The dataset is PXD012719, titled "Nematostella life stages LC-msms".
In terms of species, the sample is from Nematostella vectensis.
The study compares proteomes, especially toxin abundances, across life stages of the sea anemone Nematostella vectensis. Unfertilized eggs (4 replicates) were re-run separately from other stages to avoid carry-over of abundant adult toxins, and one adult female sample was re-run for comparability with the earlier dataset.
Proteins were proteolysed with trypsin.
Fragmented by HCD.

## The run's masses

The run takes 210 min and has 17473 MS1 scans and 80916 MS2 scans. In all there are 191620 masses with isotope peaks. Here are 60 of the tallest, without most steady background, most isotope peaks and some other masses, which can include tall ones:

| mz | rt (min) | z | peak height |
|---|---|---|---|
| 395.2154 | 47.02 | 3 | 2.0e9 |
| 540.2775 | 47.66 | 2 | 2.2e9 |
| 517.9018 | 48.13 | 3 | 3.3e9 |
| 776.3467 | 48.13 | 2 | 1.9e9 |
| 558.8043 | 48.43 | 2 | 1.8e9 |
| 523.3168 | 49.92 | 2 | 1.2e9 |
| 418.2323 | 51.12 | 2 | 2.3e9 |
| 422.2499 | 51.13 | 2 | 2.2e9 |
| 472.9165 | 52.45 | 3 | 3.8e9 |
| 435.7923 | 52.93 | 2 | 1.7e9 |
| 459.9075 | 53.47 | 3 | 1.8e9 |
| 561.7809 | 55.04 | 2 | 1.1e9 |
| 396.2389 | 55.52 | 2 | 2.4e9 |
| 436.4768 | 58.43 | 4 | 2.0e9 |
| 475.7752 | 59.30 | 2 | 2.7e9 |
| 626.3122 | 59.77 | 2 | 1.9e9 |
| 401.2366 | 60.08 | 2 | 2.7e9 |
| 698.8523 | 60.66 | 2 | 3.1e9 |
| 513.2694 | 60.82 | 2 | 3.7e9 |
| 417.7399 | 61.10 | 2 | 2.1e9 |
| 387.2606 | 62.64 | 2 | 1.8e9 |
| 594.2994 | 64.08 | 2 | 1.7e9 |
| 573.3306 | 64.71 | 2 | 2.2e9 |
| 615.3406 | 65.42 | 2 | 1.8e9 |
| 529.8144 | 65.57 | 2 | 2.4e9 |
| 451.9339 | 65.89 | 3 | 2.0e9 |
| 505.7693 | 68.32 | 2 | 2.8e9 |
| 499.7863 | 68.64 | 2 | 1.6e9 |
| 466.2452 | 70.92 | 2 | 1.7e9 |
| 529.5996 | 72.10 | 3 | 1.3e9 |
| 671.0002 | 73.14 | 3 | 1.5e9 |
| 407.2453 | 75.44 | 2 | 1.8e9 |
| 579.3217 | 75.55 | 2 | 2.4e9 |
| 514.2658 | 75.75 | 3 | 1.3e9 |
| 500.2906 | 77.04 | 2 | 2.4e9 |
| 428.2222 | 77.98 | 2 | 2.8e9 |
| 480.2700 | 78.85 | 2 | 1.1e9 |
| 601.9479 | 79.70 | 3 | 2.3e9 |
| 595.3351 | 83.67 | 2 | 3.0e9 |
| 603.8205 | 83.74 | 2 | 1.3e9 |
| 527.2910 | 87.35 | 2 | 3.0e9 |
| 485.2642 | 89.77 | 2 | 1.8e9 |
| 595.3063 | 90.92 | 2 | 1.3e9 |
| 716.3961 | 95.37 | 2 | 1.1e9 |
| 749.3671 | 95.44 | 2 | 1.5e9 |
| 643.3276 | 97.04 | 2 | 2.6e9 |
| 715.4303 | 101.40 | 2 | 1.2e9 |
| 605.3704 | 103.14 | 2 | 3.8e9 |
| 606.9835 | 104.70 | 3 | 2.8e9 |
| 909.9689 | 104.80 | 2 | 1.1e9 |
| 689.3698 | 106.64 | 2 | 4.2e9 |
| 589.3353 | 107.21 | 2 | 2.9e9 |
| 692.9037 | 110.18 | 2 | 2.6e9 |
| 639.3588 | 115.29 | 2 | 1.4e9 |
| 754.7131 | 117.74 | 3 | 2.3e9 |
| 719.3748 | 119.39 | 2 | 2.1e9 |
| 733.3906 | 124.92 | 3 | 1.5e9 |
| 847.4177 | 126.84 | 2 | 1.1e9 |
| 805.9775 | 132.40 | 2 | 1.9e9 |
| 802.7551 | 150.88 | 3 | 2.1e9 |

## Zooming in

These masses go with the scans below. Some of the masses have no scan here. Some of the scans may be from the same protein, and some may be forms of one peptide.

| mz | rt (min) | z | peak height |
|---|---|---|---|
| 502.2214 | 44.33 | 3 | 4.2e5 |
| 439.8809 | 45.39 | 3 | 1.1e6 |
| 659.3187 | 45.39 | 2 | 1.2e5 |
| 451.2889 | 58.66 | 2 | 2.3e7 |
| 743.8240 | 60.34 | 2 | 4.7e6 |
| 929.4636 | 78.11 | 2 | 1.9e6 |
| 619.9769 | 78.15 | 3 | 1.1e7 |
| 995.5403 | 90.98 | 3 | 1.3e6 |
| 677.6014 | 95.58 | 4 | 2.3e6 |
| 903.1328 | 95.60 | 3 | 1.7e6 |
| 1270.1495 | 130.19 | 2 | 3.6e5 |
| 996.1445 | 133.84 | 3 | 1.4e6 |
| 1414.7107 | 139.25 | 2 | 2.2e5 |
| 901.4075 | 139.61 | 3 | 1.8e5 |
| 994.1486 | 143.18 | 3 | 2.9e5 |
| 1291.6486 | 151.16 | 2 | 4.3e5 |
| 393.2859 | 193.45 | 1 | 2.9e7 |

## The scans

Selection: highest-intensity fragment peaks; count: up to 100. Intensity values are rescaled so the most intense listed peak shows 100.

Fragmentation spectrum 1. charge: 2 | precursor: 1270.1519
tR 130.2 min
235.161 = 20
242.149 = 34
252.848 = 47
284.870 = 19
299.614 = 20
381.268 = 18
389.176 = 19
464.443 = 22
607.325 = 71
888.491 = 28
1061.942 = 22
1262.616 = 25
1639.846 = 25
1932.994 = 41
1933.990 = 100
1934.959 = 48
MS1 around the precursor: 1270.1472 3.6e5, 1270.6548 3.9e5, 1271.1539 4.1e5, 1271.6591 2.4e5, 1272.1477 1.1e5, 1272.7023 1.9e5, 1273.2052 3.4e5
Ion assignments: y7 (888.491), y17 (1932.994), b2 +LQ (242.149), b5 +VEH (607.325), b11-NH3 (1262.616)
Match: LQVEHPITEMTTGVDIVEQMIR
Certainty: tentative
From: Propionyl-CoA carboxylase alpha chain, mitochondrial (NEMVEDRAFT_v1g171935, A7SLP5), if the peptide is right

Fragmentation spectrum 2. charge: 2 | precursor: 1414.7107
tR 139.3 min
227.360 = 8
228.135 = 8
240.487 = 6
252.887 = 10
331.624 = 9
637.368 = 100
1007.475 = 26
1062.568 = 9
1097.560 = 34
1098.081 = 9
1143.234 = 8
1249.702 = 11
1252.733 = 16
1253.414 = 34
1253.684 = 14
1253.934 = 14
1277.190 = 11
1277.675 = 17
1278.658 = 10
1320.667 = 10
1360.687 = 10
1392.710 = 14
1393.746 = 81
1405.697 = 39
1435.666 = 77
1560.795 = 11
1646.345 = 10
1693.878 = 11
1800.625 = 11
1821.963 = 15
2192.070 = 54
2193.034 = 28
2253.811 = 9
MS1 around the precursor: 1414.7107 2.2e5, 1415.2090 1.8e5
Ion assignments: y5 (637.368), y12 (1393.746), y16 (1821.963), y19++ +TRD (1097.560), b9 (1007.475), b12 +EAI (1320.667), b13 +D (1435.666), b20 (2192.070), p-H2O++ (1405.697)
Match: LATYGETRDEAIDLMNVALDSYVIR
Certainty: tentative
From: Propionyl-CoA carboxylase alpha chain, mitochondrial (NEMVEDRAFT_v1g171935, A7SLP5), if the peptide is right

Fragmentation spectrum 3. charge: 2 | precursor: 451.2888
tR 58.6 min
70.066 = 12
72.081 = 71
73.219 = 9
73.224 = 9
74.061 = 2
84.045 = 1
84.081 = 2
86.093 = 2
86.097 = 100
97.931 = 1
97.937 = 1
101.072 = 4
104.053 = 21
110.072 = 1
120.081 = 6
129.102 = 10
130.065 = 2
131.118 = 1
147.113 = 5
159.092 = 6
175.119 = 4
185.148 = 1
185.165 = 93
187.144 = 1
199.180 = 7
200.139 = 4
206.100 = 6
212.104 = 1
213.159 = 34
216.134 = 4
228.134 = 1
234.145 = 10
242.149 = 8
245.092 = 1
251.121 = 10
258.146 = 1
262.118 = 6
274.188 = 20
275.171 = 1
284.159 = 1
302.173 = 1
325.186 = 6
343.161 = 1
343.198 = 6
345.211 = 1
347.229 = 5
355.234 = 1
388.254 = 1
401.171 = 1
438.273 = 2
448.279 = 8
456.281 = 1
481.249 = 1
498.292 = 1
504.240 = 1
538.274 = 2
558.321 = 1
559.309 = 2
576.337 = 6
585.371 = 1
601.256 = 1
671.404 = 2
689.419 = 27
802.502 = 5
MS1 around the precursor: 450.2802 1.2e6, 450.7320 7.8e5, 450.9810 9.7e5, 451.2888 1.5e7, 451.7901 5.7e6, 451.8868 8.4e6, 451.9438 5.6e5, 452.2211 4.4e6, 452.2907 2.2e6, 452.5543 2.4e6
Ion assignments: y1 +K (147.113), y2 +S (234.145), y3 +I (347.229), y4 +T (448.279), y5 +Q (576.337), y6 +L (689.419), y6++ (345.211), y7 +L (802.502), b2 +VL (213.159), y1-H2O (129.102), y2-H2O (216.134), y5-H2O (558.321), y5-NH3 (559.309), y6-H2O (671.404), a2 (185.165), int(LQ) (242.149), int(TIS-H2O) (284.159), int(TIS) (302.173), int(LQT-H2O) (325.186), int(LQT) (343.198), int(LLQ) (355.234), int(LLQT) (456.281), immonium V (72.081), immonium T (74.061), immonium Q-NH3 (84.045), immonium K-NH3 (84.081), immonium L/I (86.097), immonium Q (101.072)
Match: VLLQTISK
Certainty: confident
From: Propionyl-CoA carboxylase alpha chain, mitochondrial (NEMVEDRAFT_v1g171935, A7SLP5)

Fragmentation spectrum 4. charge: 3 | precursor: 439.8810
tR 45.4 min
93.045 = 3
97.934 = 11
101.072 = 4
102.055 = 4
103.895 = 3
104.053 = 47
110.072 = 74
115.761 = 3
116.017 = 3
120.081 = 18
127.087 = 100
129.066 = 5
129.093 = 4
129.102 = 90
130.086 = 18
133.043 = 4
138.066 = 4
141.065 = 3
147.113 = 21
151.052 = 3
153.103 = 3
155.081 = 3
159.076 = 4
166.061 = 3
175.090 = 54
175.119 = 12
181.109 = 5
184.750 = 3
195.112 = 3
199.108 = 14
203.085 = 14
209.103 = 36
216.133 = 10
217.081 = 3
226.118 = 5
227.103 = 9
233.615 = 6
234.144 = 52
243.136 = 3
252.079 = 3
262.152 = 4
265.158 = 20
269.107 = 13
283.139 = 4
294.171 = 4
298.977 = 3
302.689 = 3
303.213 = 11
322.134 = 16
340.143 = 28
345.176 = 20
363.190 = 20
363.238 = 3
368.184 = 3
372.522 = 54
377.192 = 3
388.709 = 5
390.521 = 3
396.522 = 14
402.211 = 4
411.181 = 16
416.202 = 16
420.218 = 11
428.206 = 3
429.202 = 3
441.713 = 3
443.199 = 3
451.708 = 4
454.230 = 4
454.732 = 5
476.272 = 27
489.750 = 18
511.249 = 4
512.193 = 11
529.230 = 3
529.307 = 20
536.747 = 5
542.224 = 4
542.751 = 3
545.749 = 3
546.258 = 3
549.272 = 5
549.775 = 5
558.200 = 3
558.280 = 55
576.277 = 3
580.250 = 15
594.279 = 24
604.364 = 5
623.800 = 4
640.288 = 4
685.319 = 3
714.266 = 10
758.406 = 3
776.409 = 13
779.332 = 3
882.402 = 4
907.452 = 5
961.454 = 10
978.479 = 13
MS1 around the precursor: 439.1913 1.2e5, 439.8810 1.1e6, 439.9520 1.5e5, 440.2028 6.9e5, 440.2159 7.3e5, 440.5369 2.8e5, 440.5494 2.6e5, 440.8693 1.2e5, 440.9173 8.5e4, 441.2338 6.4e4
Ion assignments: y1 +K (147.113), y2 +S (234.144), y3 +E (363.190), y4 +I (476.272), y5 +K (604.364), y5++ (302.689), y7 +GD (776.409), y7++ (388.709), y8 +M (907.452), y8++ (454.230), y9 +A (978.479), y9++ (489.750), y10++ +H (558.280), y10+++ (372.522), y11++ +M (623.800), y11+++ (416.202), b2 +AM (203.085), b3 +H (340.143), b4 +A (411.181), b5 +M (542.224), b7 +GD (714.266), b10++ +KIE (542.751), y1-H2O (129.102), y1-NH3 (130.086), y2-H2O (216.133), y3-H2O (345.176), y5-NH3++ (294.171), y7-H2O (758.406), y9-NH3 (961.454), y10-H2O++ (549.272), y10-NH3++ (549.775), b3-H2O (322.134), a2 (175.090), int(HA-CO) (181.109), int(HA) (209.103), int(ES) (217.081), int(IE) (243.136), int(MH) (269.107), immonium E (102.055), immonium M (104.053), immonium H (110.072)
Match: AMHAMGDKIESK
Certainty: confident
From: Propionyl-CoA carboxylase alpha chain, mitochondrial (NEMVEDRAFT_v1g171935, A7SLP5)

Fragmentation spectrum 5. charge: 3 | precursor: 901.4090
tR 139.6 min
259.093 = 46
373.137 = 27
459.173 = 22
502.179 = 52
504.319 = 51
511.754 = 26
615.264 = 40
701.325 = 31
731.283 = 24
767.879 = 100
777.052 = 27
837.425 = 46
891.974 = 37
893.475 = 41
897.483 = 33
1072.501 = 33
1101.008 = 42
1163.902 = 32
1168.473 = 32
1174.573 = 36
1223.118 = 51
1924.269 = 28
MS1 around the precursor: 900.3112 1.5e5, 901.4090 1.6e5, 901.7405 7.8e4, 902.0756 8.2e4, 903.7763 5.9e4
Ion assignments: y4 (504.319), y7 +DMS (837.425), y13++ (767.879), b3 +(carb)-AEE (373.137), b4 +E (502.179), b5 +L (615.264), b9 (1168.473), int(EE) (259.093)
Match: (carb)-AEEELMQYMPVKDEEDMSPFLK
Certainty: tentative
From: Propionyl-CoA carboxylase alpha chain, mitochondrial (NEMVEDRAFT_v1g171935, A7SLP5), if the peptide is right

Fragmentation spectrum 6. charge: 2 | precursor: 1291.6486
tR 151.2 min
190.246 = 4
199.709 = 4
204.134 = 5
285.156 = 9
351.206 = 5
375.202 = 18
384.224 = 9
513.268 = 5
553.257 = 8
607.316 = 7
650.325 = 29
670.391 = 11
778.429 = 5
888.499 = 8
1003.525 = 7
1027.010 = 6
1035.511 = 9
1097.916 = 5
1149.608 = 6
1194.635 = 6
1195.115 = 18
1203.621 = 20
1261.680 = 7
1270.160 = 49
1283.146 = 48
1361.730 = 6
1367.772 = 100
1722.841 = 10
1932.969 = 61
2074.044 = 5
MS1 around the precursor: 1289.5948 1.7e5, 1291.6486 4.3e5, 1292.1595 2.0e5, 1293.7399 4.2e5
Ion assignments: y7 (888.499), y8 +D (1003.525), y15 (1722.841), y17 +PI (1932.969), b2 +(carb)-LQ (285.156), b3 +V (384.224), b4 +E (513.268), b5 +H (650.325), y18-NH3++ (1027.010), p-NH3++ (1283.146)
Match: (carb)-LQVEHPITEMTTGVDIVEQMIR
Certainty: doubtful
From: Propionyl-CoA carboxylase alpha chain, mitochondrial (NEMVEDRAFT_v1g171935, A7SLP5), if the peptide is right

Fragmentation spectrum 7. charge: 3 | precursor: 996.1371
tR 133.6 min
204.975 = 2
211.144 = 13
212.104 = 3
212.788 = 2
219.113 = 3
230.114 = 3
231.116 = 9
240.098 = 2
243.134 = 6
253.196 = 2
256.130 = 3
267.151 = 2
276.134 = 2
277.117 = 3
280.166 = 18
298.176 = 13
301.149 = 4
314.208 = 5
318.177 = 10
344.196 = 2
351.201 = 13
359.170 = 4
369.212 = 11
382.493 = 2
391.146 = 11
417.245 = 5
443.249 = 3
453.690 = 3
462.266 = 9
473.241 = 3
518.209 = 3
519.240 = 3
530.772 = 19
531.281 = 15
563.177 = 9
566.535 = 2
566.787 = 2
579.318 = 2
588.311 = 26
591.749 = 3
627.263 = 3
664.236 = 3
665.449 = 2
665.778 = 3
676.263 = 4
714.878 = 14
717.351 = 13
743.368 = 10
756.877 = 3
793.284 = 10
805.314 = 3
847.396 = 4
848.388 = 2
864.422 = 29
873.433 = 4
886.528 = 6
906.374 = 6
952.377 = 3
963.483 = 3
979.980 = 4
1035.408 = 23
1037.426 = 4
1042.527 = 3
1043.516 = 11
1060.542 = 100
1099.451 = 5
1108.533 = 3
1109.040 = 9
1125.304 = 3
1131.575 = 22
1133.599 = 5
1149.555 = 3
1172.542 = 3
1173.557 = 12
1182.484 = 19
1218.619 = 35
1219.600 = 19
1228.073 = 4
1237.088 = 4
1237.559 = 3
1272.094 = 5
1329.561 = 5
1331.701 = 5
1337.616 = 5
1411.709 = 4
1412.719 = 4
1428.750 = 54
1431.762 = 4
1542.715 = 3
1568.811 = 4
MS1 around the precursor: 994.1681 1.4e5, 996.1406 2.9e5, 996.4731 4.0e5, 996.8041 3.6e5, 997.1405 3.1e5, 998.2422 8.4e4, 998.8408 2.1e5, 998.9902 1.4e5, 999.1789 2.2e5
Ion assignments: y3 +NGK (318.177), y4 +V (417.245), y5 +N (531.281), y6 +G (588.311), y7 +E (717.351), y8 +F (864.422), y9 +V (963.483), y10 +P (1060.542), y10++ (530.772), y11 +A (1131.575), y12 +S (1218.619), y13 +L (1331.701), y14 +P (1428.750), y14++ (714.878), b2 +MV (231.116), b3 +C(cam) (391.146), b6 +SGE (664.236), b7 +E (793.284), b8 +I (906.374), b9 +E (1035.408), b10 +F (1182.484), b11 +F (1329.561), y3-NH3 (301.149), y8-NH3 (847.396), y9-H2O++ (473.241), y10-H2O (1042.527), y10-NH3 (1043.516), y14-NH3 (1411.709), y15-NH3++ (756.877), y16-H2O (1568.811), int(PL) (211.144), int(AGT-H2O) (212.104), int(FA) (219.113), int(AGT) (230.114), int(EI) (243.134), int(GTP) (256.130), int(FAG) (276.134), int(EF) (277.117), int(PLS-H2O) (280.166), int(PLS) (298.176), int(PVF) (344.196), int(GTPL) (369.212), y14-NH3 13C (1412.719)
Match: MVC(cam)SGEEIEFFAGTPLSAPVFEGNVNGK
Certainty: confident
From: Propionyl-CoA carboxylase alpha chain, mitochondrial (NEMVEDRAFT_v1g171935, A7SLP5)

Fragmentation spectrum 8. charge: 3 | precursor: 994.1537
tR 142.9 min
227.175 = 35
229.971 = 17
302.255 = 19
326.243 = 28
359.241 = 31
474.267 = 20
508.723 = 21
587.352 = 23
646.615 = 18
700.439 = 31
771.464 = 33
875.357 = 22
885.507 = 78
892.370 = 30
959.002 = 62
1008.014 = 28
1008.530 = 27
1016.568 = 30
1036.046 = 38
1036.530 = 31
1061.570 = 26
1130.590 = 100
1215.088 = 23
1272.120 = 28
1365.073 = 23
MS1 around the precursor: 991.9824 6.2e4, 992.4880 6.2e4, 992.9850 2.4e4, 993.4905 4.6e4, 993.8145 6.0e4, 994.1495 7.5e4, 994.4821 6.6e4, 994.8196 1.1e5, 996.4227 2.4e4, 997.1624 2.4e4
Ion assignments: y3 +AIR (359.241), y4 +D (474.267), y5 +L (587.352), y6 +I (700.439), y7 +A (771.464), y8 +N (885.507), y9 +M (1016.568), y10 +N (1130.590), y18++ (959.002), y20++ +GP (1036.046), int(IL) (227.175)
Match: M(ox)ADESVC(cam)VGPPPTGASYLNMNAILDAIR selected as M+2
Certainty: fairly confident
From: Propionyl-CoA carboxylase alpha chain, mitochondrial (NEMVEDRAFT_v1g171935, A7SLP5)

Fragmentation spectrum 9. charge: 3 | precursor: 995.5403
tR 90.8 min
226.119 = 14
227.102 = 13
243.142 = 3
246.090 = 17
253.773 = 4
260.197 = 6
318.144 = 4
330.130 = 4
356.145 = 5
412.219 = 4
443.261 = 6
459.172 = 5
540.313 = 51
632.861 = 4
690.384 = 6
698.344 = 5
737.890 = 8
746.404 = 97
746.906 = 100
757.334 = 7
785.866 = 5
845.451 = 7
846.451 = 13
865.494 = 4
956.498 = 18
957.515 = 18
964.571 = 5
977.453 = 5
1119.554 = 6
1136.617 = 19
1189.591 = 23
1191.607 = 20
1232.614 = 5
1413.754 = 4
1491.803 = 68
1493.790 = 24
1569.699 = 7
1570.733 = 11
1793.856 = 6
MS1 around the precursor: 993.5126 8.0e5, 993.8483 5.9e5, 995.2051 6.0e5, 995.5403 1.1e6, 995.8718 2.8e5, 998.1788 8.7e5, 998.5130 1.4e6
Ion assignments: y7 (865.494), y8 +V (964.571)
Match: TAPRAVFTTGQGASAVGLTAYVQRHPVTK
Certainty: doubtful

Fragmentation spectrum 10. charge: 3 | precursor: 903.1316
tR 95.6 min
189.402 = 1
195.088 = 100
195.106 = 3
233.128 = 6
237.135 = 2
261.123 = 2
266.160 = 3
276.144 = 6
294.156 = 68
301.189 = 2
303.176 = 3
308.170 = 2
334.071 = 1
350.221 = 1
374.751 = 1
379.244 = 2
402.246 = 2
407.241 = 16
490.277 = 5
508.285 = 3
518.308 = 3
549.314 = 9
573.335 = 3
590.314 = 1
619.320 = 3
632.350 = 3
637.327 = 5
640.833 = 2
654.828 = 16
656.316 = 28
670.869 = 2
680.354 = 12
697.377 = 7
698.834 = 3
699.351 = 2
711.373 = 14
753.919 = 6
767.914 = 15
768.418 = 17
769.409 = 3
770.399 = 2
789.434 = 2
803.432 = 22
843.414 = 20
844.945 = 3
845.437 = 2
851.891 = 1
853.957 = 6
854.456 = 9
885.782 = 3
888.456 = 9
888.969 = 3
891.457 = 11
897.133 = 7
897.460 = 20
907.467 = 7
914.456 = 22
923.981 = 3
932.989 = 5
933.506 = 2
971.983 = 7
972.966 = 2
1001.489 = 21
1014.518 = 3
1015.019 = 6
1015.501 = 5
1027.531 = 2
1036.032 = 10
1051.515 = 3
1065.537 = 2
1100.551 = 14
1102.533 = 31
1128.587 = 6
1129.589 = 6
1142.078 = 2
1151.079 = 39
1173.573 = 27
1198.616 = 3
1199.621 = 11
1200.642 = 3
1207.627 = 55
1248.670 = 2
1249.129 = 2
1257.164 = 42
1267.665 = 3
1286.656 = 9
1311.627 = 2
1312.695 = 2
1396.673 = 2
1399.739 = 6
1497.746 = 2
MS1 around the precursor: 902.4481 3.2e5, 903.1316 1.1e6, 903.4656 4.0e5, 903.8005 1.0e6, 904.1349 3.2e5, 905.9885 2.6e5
Ion assignments: y2 +QR (303.176), y3 +V (402.246), y4 +F (549.314), y5 +M (680.354), y6 +Y (843.414), y7 +A (914.456), y8 +S (1001.489), y9 +T (1102.533), y10 +A (1173.573), y11 +L (1286.656), y12 +L (1399.739), y15++ +REE (907.467), y16++ +E (971.983), y17++ +K (1036.032), y18++ +E (1100.551), y19++ +T (1151.079), y20++ +L (1207.627), y21++ +V (1257.164), b2 +GH (195.088), b3 +V (294.156), b4 +L (407.241), b5 +T (508.285), b6 +E (637.327), b10++ (590.314), b11++ +E (654.828), b12++ +L (711.373), b13++ +L (767.914), b14++ +A (803.432), b15++ +T (853.957), b16++ +S (897.460), b17++ +A (932.989), b18++ +Y (1014.518), y17-NH3++ (1027.531), y19-H2O++ (1142.078), y20-H2O++ (1198.616), b3-H2O (276.144), b5-H2O (490.277), b6-H2O (619.320), b15-H2O++ (844.945), b15-NH3++ (845.437), b16-H2O++ (888.456), b16-NH3++ (888.969), b17-H2O++ (923.981), a3 (266.160), a4 (379.244), p-H2O+++ (897.133), int(HV) (237.135), int(HVL) (350.221), b13++ 13C (768.418), b15++ 13C (854.456), b18++ 13C (1015.019)
Match: GHVLTEKEREELLATSAYMFVQR
Certainty: confident
From: Propionyl-CoA carboxylase alpha chain, mitochondrial (NEMVEDRAFT_v1g171935, A7SLP5)

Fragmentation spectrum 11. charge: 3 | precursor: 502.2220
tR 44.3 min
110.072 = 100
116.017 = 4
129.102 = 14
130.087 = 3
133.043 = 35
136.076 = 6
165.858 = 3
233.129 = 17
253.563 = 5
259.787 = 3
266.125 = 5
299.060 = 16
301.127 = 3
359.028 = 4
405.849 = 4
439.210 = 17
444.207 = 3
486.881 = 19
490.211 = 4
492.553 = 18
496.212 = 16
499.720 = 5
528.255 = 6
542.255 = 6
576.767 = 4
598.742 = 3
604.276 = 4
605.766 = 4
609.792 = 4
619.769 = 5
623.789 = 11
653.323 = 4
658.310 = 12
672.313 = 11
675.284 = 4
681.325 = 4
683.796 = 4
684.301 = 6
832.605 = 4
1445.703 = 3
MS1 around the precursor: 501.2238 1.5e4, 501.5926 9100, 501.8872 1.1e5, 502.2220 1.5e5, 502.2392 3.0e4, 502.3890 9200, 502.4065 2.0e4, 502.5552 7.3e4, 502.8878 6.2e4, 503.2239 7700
Ion assignments: no ion series assigned
Match: unknown

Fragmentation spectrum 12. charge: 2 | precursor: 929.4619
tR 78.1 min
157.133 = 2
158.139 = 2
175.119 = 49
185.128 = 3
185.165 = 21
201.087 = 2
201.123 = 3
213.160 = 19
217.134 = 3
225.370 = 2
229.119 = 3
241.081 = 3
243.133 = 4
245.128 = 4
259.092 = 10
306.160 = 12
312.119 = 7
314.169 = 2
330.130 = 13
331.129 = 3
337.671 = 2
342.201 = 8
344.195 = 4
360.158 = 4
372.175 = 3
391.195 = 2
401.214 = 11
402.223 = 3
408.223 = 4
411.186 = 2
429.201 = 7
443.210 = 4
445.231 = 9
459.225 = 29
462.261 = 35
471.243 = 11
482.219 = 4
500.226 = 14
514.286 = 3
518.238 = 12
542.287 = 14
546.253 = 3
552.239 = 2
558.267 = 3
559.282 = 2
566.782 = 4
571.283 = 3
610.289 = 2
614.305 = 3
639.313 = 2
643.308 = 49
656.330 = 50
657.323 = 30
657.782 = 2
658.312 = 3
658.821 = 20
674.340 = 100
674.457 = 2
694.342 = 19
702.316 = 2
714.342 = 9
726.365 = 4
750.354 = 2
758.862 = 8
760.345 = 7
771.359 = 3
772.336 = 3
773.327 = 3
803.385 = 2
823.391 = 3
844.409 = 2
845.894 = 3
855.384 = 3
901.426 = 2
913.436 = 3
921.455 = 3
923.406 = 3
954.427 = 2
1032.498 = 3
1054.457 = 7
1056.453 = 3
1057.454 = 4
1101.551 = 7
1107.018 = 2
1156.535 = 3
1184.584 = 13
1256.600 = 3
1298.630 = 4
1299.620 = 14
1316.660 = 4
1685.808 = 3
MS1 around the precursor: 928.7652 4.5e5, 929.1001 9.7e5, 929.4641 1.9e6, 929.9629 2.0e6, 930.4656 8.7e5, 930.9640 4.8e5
Ion assignments: y1 +R (175.119), y3 +MR (462.261), y5 +PD (674.340), y9++ (566.782), y10++ +S (610.289), y11 +P (1316.660), y11++ (658.821), y12++ +A (694.342), y13++ +E (758.862), y14++ +E (823.391), b2 +VI (213.160), b3 +E (342.201), b4 +E (471.243), b5 +A (542.287), b7 +PS (726.365), b11 (1184.584), y3-NH3 (445.231), y4-H2O (559.282), y5-H2O (656.330), y5-NH3 (657.323), y6-H2O (771.359), y6-NH3 (772.336), y9-NH3++ (558.267), y11-H2O (1298.630), y11-NH3 (1299.620), y13-NH3++ (750.354), a2 (185.165), a5 (514.286), int(EA) (201.087), int(PF-CO) (217.134), int(EE-H2O) (241.081), int(IE) (243.133), int(PF) (245.128), int(EE) (259.092), int(EEA-H2O) (312.119), int(EEA) (330.130), int(PFV) (344.195), int(IEE) (372.175), int(PFVD) (459.225), int(PDMR) (500.226), int(PSPFVD) (643.308)
Match: VIEEAPSPFVDPDMRR
Certainty: confident
From: Propionyl-CoA carboxylase alpha chain, mitochondrial (NEMVEDRAFT_v1g171935, A7SLP5)

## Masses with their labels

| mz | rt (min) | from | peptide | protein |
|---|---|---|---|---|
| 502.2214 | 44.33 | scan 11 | unlabelled | - |
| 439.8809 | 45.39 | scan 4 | AMHAMGDKIESK | Propionyl-CoA carboxylase alpha chain, mitochondrial (A7SLP5) |
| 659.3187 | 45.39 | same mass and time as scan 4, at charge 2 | AMHAMGDKIESK | Propionyl-CoA carboxylase alpha chain, mitochondrial (A7SLP5) |
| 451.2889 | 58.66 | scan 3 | VLLQTISK | Propionyl-CoA carboxylase alpha chain, mitochondrial (A7SLP5) |
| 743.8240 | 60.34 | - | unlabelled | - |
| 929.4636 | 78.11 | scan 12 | VIEEAPSPFVDPDMRR | Propionyl-CoA carboxylase alpha chain, mitochondrial (A7SLP5) |
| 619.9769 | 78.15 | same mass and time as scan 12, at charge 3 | VIEEAPSPFVDPDMRR | Propionyl-CoA carboxylase alpha chain, mitochondrial (A7SLP5) |
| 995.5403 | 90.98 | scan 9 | TAPRAVFTTGQGASAVGLTAYVQRHPVTK (only a guess) | - |
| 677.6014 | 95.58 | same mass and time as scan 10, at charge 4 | GHVLTEKEREELLATSAYMFVQR | Propionyl-CoA carboxylase alpha chain, mitochondrial (A7SLP5) |
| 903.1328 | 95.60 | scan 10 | GHVLTEKEREELLATSAYMFVQR | Propionyl-CoA carboxylase alpha chain, mitochondrial (A7SLP5) |
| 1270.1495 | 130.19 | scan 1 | LQVEHPITEMTTGVDIVEQMIR (uncertain) | Propionyl-CoA carboxylase alpha chain, mitochondrial (A7SLP5), if the peptide is right |
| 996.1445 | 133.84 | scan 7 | MVC(cam)SGEEIEFFAGTPLSAPVFEGNVNGK | Propionyl-CoA carboxylase alpha chain, mitochondrial (A7SLP5) |
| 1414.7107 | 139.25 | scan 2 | LATYGETRDEAIDLMNVALDSYVIR (uncertain) | Propionyl-CoA carboxylase alpha chain, mitochondrial (A7SLP5), if the peptide is right |
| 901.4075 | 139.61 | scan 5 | (carb)-AEEELMQYMPVKDEEDMSPFLK (only a guess) | Propionyl-CoA carboxylase alpha chain, mitochondrial (A7SLP5), if the peptide is right |
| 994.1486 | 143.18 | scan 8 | M(ox)ADESVC(cam)VGPPPTGASYLNMNAILDAIR selected as M+2 | Propionyl-CoA carboxylase alpha chain, mitochondrial (A7SLP5) |
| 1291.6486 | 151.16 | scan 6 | (carb)-LQVEHPITEMTTGVDIVEQMIR (only a guess) | Propionyl-CoA carboxylase alpha chain, mitochondrial (A7SLP5), if the peptide is right |
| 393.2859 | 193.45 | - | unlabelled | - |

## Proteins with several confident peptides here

- Scans 3, 4, 7, 8, 10 and 12: 6 peptides of Propionyl-CoA carboxylase alpha chain, mitochondrial (NEMVEDRAFT_v1g171935, A7SLP5). These scans cover residues 91-118, 156-167, 274-289, 490-512, 561-588 and 590-597 of its 710 residues. Scans 1, 2, 5 and 6 may belong here too.